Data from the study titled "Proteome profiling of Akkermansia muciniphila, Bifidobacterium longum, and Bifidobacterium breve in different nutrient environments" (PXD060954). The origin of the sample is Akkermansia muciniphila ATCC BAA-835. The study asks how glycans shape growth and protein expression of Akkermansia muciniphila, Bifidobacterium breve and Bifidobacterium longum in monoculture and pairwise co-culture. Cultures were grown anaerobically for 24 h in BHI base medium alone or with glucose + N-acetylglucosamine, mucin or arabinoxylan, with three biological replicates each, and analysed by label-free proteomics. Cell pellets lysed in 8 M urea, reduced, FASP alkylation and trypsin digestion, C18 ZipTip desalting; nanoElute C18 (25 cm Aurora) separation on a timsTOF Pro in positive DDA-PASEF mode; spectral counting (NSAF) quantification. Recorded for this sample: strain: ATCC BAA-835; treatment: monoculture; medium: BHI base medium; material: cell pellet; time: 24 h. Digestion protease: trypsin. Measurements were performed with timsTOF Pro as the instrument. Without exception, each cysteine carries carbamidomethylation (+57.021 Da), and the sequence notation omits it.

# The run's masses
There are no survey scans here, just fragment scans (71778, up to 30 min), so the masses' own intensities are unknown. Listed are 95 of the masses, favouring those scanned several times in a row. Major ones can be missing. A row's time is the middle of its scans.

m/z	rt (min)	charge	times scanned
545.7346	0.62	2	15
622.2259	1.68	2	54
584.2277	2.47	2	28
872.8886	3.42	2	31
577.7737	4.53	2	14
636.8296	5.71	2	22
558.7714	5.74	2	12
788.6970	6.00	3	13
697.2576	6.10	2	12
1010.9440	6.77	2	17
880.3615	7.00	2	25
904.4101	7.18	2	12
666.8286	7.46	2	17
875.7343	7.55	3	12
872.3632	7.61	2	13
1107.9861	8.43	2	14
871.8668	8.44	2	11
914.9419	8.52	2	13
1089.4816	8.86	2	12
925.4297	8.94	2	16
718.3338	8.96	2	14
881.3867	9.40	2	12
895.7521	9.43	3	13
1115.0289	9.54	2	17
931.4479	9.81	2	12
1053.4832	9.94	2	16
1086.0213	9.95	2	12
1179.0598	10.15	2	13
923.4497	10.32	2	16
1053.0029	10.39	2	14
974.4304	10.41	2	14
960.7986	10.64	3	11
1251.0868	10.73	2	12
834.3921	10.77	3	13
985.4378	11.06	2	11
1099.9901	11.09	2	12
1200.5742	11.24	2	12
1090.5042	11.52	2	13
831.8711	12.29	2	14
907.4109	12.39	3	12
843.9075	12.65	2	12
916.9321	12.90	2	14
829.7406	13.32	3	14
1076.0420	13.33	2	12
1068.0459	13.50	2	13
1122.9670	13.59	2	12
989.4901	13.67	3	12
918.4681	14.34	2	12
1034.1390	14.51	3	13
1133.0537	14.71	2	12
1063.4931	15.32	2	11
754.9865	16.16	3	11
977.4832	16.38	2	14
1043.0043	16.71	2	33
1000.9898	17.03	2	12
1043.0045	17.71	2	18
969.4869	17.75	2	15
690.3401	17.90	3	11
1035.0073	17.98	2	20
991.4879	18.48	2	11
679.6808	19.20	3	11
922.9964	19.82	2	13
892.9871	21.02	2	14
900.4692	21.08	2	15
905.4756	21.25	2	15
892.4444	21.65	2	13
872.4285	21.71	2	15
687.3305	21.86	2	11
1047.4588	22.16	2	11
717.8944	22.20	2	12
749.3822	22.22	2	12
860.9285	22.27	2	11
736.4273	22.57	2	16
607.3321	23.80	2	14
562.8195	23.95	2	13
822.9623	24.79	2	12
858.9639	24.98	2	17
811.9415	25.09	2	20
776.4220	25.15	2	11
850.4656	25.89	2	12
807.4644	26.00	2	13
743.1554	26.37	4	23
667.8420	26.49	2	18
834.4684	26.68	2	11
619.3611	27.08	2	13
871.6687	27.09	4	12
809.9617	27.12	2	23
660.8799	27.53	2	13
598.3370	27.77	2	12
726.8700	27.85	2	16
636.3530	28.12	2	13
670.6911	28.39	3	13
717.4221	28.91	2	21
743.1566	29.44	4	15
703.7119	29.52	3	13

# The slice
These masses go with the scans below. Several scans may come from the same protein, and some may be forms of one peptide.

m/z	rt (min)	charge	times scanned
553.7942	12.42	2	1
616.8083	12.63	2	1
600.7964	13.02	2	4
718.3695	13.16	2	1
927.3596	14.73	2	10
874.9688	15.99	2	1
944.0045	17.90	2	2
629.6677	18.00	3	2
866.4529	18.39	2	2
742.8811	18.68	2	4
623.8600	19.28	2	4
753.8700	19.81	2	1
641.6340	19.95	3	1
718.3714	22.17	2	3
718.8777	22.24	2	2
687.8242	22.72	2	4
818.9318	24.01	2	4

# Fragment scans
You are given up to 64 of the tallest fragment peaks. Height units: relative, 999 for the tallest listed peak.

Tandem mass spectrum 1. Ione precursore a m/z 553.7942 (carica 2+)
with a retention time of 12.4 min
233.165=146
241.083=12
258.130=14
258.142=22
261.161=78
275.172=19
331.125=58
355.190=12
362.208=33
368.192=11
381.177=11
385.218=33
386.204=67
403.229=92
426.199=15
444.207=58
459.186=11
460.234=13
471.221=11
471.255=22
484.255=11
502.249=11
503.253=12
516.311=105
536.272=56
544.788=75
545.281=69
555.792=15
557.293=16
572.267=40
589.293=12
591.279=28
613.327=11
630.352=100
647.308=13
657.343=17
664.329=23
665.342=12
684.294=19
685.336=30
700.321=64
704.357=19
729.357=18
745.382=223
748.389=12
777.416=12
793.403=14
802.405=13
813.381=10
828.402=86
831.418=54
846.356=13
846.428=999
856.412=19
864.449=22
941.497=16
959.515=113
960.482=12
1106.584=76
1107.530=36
Identified fragments:
233.165	a_2
258.142	y_2-NH3
261.161	b_2
275.172	y_2
331.125	int(TDN)
362.208	b_3
385.218	y_3-H2O
386.204	y_3-NH3
403.229	y_3
444.207	int(ITDN)
471.221	int(DNIQ)
471.255	y_8-H2O++
516.311	y_4
544.788	parent-H2O++
545.281	parent-NH3++
591.279	b_5
613.327	y_5-NH3
630.352	y_5
704.357	b_6
745.382	y_6
846.428	y_7
941.497	y_8-H2O
959.515	y_8
960.482	b_8
1106.584	parent
Call: FITDNIQQK (prob. 0.99)

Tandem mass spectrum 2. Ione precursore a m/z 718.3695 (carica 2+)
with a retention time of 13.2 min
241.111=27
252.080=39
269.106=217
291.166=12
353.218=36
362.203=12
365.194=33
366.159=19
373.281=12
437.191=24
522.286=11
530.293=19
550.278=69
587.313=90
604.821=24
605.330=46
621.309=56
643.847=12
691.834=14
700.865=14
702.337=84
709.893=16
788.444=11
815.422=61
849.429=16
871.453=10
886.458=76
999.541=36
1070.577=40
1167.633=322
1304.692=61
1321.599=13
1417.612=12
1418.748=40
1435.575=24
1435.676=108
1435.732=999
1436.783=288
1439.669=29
Identified fragments:
241.111	a_2
269.106	b_2
291.166	y_3
353.218	int(PAIA)
362.203	y_4
366.159	b_3
437.191	b_4
522.286	a_5
530.293	y_6
550.278	b_5
587.313	y_7
621.309	b_6
643.847	y_14-H2O++
702.337	y_8
815.422	y_9
849.429	b_8
886.458	y_10
999.541	y_11
1070.577	y_12
1167.633	y_13
1304.692	y_14
1435.732	parent
Call: MHPAIAIDGPAASGK (prob. 0.99)

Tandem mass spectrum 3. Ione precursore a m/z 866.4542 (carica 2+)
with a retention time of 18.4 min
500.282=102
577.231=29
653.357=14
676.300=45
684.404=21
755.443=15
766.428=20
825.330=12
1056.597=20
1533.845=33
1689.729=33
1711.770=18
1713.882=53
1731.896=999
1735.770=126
Identified fragments:
500.282	y_4
577.231	b_5
676.300	b_6
684.404	y_6
755.443	y_7
1056.597	y_10
1731.896	parent
Call: (-17.03)-QVNDHVSTIAAIPEVR (prob. 0.90)

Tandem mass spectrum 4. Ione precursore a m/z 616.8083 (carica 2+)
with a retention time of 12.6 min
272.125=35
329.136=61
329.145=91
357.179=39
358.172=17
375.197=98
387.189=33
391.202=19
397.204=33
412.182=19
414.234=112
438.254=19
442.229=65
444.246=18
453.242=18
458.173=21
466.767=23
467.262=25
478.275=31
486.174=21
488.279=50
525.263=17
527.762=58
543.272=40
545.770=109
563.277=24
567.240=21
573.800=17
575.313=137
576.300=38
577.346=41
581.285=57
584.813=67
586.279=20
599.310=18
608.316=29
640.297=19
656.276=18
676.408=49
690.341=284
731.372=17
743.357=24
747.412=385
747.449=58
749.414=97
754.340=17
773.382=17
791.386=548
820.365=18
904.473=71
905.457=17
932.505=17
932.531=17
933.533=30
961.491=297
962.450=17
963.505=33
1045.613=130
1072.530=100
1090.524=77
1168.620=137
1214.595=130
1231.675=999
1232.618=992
Identified fragments:
272.125	b_3
329.145	b_4
358.172	y_3-NH3
375.197	y_3
387.189	y_7-H2O++
414.234	a_5
442.229	b_5
488.279	y_4
525.263	b_6-H2O
543.272	b_6
545.770	y_10++
575.313	y_5
581.285	y_11++
640.297	b_7-H2O
690.341	y_6
773.382	y_7-H2O
791.386	y_7
904.473	y_8
961.491	y_9
1072.530	y_10-H2O
1090.524	y_10
Call: AAEGLTDSIAER (prob. 0.99)

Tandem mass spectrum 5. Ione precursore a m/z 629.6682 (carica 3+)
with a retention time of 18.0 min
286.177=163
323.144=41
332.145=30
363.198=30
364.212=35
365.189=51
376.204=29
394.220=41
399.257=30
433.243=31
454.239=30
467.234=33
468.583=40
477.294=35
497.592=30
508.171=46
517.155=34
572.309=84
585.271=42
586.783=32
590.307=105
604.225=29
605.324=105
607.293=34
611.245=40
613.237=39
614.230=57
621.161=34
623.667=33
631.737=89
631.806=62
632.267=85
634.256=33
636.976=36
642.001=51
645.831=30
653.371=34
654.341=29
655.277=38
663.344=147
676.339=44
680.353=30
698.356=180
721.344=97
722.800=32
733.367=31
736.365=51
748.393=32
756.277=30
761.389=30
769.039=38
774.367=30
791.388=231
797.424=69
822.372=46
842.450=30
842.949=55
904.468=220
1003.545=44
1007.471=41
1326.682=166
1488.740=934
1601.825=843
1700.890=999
Identified fragments:
286.177	b_3
323.144	int(GQH)
363.198	y_3
399.257	b_4
433.243	int(VLYG)
605.324	y_5
623.667	parent-H2O+++
654.341	y_12-H2O++
663.344	y_12++
736.365	y_13-NH3++
774.367	y_7-NH3
791.388	y_7
904.468	y_8
1003.545	y_9
1488.740	y_13
1601.825	y_14
1700.890	y_15
Call: SVVLYGQHVLGEELTSR (prob. 0.99)

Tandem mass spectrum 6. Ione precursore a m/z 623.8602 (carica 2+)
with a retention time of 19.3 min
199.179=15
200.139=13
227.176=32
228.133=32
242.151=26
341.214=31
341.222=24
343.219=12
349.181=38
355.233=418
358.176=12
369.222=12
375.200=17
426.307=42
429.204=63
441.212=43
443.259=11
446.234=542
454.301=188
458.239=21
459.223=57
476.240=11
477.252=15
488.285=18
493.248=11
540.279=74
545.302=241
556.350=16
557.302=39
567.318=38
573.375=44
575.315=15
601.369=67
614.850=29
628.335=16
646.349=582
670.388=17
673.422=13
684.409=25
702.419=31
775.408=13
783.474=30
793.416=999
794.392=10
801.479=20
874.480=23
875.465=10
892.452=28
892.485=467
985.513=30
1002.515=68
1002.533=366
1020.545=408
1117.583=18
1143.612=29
Identified fragments:
199.179	a_2
200.139	int(QV-CO)
227.176	b_2
228.133	int(QV)
242.151	int(IQ)
349.181	y_3
355.233	b_3
375.200	int(QVF)
426.307	a_4
429.204	y_4-NH3
446.234	y_4
454.301	b_4
488.285	int(IQVF)
545.302	y_5
567.318	y_10++
573.375	a_5
601.369	b_5
614.850	parent-H2O++
628.335	y_6-H2O
646.349	y_6
684.409	b_6-H2O
702.419	b_6
775.408	y_7-H2O
783.474	b_7-H2O
793.416	y_7
801.479	b_7
874.480	y_8-H2O
875.465	y_8-NH3
892.485	y_8
1002.533	y_9-H2O
1020.545	y_9
Call: LIQVFTVPSSR (prob. 0.99)

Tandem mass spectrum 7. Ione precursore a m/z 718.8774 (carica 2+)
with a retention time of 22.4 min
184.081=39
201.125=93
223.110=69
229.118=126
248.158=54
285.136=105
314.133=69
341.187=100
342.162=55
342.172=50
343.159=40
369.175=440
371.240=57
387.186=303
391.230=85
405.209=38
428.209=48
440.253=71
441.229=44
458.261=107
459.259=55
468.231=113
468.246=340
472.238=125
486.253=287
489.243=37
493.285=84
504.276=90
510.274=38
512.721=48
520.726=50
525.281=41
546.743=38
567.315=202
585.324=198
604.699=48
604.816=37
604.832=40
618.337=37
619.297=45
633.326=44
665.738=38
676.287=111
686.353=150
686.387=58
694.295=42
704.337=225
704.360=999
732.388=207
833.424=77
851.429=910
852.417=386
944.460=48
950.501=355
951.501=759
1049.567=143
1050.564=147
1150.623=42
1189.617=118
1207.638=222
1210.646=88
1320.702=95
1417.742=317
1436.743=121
Identified fragments:
201.125	a_2
229.118	b_2
314.133	int(PDT)
369.175	b_4-H2O
387.186	b_4
391.230	y_3
458.261	a_5
468.246	b_5-H2O
486.253	b_5
525.281	y_9++
567.315	b_6-H2O
585.324	b_6
686.353	y_6-H2O
704.360	y_6
732.388	b_7
833.424	y_7-H2O
851.429	y_7
944.460	b_9
950.501	y_8
951.501	y_8 iso1
1049.567	y_9
1050.564	y_9 iso1
1150.623	y_10
1189.617	y_11-H2O
1207.638	y_11
1320.702	y_12
Call: DIGTVVFPDTPFK with an M+1 precursor (prob. 0.99)

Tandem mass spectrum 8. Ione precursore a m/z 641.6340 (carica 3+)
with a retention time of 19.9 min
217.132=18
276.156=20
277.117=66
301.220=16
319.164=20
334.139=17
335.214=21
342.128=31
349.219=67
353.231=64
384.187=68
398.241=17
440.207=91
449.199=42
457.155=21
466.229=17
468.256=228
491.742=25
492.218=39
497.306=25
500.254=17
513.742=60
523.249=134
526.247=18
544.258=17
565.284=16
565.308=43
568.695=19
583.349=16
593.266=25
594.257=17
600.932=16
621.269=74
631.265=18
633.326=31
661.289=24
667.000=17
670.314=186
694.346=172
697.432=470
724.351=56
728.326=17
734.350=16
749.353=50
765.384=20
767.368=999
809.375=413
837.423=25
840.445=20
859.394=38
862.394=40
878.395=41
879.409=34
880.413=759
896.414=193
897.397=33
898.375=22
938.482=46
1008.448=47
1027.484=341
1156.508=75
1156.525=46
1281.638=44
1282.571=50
Identified fragments: none made
Call: unknown
Several fragments fit a peptide of similar m/z: RPVDPEDAFEPFGWEK (3+, m/z 640.30): y_2 276.156, b_3 353.231, b_4 468.256, b_5 565.308, b_7 809.375, b_8 880.413, b_9 1027.484, b_10 1156.525

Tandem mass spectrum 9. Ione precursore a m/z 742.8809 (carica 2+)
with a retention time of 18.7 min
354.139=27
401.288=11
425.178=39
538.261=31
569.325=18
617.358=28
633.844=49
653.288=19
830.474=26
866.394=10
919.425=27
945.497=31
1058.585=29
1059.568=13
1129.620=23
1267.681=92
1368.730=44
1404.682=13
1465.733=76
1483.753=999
Identified fragments: none made
Call: no peptide assigned

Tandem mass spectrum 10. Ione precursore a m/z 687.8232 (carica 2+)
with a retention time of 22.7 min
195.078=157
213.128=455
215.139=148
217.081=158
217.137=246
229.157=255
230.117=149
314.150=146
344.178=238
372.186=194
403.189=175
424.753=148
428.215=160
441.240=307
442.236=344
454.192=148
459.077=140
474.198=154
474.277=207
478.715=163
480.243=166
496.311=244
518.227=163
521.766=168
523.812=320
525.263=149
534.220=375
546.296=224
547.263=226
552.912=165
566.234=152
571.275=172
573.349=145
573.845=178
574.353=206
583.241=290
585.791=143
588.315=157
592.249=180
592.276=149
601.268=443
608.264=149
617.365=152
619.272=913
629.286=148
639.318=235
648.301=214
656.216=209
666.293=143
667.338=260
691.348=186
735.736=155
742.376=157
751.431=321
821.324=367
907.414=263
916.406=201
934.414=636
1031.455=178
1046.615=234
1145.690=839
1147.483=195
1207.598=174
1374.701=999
Identified fragments: none made
Call: unidentified

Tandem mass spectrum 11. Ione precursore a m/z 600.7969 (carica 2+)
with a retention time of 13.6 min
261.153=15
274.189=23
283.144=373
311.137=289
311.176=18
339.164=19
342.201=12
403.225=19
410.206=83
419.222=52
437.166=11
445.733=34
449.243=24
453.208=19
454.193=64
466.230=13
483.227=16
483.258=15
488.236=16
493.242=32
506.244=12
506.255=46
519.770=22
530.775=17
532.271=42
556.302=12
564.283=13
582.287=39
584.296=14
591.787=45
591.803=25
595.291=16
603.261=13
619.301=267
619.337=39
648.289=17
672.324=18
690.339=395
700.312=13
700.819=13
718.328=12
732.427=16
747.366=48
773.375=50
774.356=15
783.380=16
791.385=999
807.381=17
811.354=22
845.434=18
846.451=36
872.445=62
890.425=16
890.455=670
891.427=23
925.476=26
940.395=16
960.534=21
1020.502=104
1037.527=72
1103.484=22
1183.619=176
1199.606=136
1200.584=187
Identified fragments:
274.189	y_2
283.144	a_2
311.137	b_2
403.225	y_3
410.206	b_3
445.733	y_8++
493.242	b_4-H2O
532.271	y_4
564.283	b_5-H2O
582.287	b_5
591.787	parent-H2O++
619.301	y_5
672.324	y_6-H2O
690.339	y_6
773.375	y_7-H2O
774.356	y_7-NH3
791.385	y_7
872.445	y_8-H2O
890.455	y_8
1020.502	y_9-NH3
1037.527	y_9
1200.584	parent
Call: YFVTASEEVR (prob. 0.99)

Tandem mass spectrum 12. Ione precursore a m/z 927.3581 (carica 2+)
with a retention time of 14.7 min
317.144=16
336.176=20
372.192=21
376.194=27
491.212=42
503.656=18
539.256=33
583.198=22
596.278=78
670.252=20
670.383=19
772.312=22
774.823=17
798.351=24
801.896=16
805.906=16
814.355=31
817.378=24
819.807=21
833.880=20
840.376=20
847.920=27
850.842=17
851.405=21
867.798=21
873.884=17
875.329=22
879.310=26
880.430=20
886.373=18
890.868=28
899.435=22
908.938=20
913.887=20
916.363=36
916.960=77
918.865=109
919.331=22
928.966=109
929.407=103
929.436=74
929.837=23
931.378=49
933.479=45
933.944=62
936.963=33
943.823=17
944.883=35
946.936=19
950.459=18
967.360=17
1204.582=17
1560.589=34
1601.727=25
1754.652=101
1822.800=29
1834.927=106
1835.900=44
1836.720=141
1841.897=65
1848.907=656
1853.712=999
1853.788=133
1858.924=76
Identified fragments: none made
Call: no confident match

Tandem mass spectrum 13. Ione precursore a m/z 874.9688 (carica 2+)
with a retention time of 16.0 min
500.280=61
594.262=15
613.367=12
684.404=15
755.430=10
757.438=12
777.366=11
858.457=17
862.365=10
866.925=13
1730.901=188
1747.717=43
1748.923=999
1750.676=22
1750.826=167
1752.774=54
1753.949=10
Against scan 3, the neutral mass is about 17.03 Da heavier. Recurring here: that scan's y_4, y_6 and y_7. Shifted by that mass: scan 3's b_5 to 594.262.
Identified fragments:
500.280	y_4
594.262	b_5
613.367	y_5
684.404	y_6
755.430	y_7
1748.923	parent
Call: QVNDHVSTIAAIPEVR (prob. 0.90)

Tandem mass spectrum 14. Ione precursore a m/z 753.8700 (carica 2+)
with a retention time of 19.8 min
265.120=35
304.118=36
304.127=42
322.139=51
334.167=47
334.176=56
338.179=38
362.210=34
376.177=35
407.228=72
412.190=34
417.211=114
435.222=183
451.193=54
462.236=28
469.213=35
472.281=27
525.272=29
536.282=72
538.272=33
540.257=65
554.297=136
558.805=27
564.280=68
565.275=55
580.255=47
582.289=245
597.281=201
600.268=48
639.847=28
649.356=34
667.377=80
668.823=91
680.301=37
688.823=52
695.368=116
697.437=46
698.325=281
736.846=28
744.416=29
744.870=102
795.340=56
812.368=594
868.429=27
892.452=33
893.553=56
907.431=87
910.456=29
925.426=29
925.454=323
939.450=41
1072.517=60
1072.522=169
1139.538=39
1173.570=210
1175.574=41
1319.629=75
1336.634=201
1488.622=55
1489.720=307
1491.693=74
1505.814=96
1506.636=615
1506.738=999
Identified fragments:
304.127	int(GYT-H2O)
322.139	int(GYT)
334.176	b_3
338.179	y_2
407.228	a_4
417.211	b_4-H2O
435.222	b_4
525.272	int(YTFI)
540.257	y_4
554.297	a_5
564.280	b_5-H2O
580.255	y_5-NH3
582.289	b_5
597.281	y_5
667.377	a_6
668.823	y_11++
688.823	y_12-NH3++
695.368	b_6
698.325	y_6
744.870	parent-H2O++
795.340	y_7-NH3
812.368	y_7
892.452	b_8-H2O
907.431	y_8-H2O
910.456	b_8
925.454	y_8
1072.522	y_9
1173.570	y_10
1319.629	y_11-NH3
1336.634	y_11
1506.738	parent
Call: LGYTFINTGAMYR (prob. 0.99)

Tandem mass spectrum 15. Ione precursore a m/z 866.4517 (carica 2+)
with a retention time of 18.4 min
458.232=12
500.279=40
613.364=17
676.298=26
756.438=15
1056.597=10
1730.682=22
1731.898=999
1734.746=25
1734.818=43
Same precursor as scan 3 and at about the same time. Shared peaks include that scan's b_6, y_4 and y_10.
Identified fragments:
500.279	y_4
613.364	y_5
676.298	b_6
1056.597	y_10
1731.898	parent
Call: (-17.03)-QVNDHVSTIAAIPEVR (prob. 0.60)

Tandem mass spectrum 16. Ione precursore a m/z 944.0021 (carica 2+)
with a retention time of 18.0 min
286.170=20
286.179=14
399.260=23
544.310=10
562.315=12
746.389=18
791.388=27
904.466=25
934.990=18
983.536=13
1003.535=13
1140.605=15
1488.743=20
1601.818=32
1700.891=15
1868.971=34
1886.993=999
The same neutral mass as scan 5, in a different charge state and at about the same time. The peaks in common include that scan's b_3, b_4, y_7, y_8, y_9, y_13, y_14 and y_15.
Identified fragments:
286.179	b_3
399.260	b_4
544.310	b_5-H2O
562.315	b_5
791.388	y_7
904.466	y_8
934.990	parent-H2O++
983.536	b_9
1003.535	y_9
1140.605	y_10
1488.743	y_13
1601.818	y_14
1700.891	y_15
1886.993	parent
Call: SVVLYGQHVLGEELTSR (prob. 0.99)

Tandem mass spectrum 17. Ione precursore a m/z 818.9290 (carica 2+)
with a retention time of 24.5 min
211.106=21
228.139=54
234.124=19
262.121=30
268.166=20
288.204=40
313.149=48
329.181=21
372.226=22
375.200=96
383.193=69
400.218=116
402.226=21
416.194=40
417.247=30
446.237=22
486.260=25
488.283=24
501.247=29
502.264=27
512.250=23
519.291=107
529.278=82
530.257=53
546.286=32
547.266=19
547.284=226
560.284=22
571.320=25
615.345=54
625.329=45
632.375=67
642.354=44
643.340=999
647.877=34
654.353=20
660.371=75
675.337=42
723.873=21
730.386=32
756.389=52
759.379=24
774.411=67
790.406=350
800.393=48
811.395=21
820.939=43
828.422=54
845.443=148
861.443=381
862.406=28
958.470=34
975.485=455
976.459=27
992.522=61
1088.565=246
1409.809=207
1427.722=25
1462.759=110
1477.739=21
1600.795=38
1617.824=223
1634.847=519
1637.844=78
Identified fragments: none made
Call: no reliable match
Several fragments fit a peptide of similar m/z: ATLNFLNAFPEEIR (2+, m/z 817.93): y_2 288.204, b_4 400.218, y_3 417.247, y_4 546.286, b_5 547.284, y_5 643.340, b_6 660.371, b_7 774.411, y_6 790.406, y_7 861.443, y_8 975.485, b_9 992.522, y_12 1462.759

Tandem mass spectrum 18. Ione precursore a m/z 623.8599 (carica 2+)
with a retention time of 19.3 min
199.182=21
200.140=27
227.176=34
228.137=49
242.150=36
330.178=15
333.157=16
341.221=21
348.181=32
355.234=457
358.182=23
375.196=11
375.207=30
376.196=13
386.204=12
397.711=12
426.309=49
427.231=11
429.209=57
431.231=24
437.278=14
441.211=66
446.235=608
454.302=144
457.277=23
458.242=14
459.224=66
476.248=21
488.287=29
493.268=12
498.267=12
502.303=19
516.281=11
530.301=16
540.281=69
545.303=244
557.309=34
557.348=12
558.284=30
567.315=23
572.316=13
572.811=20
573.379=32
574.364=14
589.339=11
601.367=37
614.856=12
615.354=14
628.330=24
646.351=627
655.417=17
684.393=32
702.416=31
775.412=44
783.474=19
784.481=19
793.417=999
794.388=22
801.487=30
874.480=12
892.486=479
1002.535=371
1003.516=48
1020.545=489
Same precursor as scan 6 and at about the same time. Recurring here: scan 6's b_7, y_4, y_5, y_6, y_7, y_8, y_9 and y_10++.
Identified fragments:
199.182	a_2
227.176	b_2
242.150	int(IQ)
355.234	b_3
426.309	a_4
429.209	y_4-NH3
437.278	b_4-NH3
446.235	y_4
454.302	b_4
476.248	int(QVFT)
488.287	int(IQVF)
545.303	y_5
567.315	y_10++
573.379	a_5
601.367	b_5
614.856	parent-H2O++
615.354	parent-H2O++ iso1
646.351	y_6
702.416	b_6
775.412	y_7-H2O
783.474	b_7-H2O
784.481	b_7-H2O iso1
793.417	y_7
801.487	b_7
874.480	y_8-H2O
892.486	y_8
1002.535	y_9-H2O
1003.516	y_9-NH3
1020.545	y_9
Call: LIQVFTVPSSR (prob. 0.99)

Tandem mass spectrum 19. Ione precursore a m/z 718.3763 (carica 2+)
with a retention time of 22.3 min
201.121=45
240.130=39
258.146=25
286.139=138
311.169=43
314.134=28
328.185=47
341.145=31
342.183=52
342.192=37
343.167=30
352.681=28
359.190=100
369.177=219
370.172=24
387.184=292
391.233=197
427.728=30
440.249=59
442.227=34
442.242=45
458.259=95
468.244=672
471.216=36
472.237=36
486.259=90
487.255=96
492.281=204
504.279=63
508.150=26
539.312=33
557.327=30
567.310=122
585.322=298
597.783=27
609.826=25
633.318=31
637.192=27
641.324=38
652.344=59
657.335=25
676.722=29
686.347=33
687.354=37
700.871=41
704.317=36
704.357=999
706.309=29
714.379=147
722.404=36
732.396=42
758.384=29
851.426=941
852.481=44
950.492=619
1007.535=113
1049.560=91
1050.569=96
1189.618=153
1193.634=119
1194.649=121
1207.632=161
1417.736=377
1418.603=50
Identified fragments:
201.121	a_2
258.146	a_3
286.139	b_3
314.134	int(PDT)
352.681	y_6++
359.190	a_4
369.177	b_4-H2O
387.184	b_4
391.233	y_3
458.259	a_5
468.244	b_5-H2O
486.259	b_5
492.281	y_4
557.327	a_6
567.310	b_6-H2O
585.322	b_6
652.344	y_12-NH3++
686.347	y_6-H2O
704.357	y_6
714.379	b_7-H2O
732.396	b_7
851.426	y_7
950.492	y_8
1049.560	y_9
1050.569	y_9 iso1
1189.618	y_11-H2O
1207.632	y_11
Call: DIGTVVFPDTPFK (prob. 0.99)

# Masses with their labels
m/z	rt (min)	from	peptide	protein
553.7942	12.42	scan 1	FITDNIQQK	cmk
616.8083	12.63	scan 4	AAEGLTDSIAER	cmk
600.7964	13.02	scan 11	YFVTASEEVR	cmk
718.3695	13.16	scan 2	MHPAIAIDGPAASGK	cmk
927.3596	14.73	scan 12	unlabelled	-
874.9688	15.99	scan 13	QVNDHVSTIAAIPEVR	cmk
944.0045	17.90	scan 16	SVVLYGQHVLGEELTSR	cmk
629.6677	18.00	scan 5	SVVLYGQHVLGEELTSR	cmk
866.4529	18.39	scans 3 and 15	(-17.03)-QVNDHVSTIAAIPEVR	cmk
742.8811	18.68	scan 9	unlabelled	-
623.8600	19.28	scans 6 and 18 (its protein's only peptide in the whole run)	LIQVFTVPSSR	HdeD family acid-resistance protein (B2UNY9) (rests on one peptide)
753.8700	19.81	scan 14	LGYTFINTGAMYR	cmk
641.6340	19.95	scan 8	unlabelled	-
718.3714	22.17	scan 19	DIGTVVFPDTPFK	cmk
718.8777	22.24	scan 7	DIGTVVFPDTPFK with an M+1 precursor	cmk
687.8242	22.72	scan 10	unlabelled	-
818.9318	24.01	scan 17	unlabelled	-

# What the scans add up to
- Scans 1, 2, 3, 4, 5, 7, 11, 13, 14, 16 and 19: 8 peptides of Cytidylate kinase (cmk, B2UPF4). These scans cover residues 1-15, 26-38, 75-107, 129-151, 156-167 and 201-209 of its 213 residues. Scan 15 may belong here too.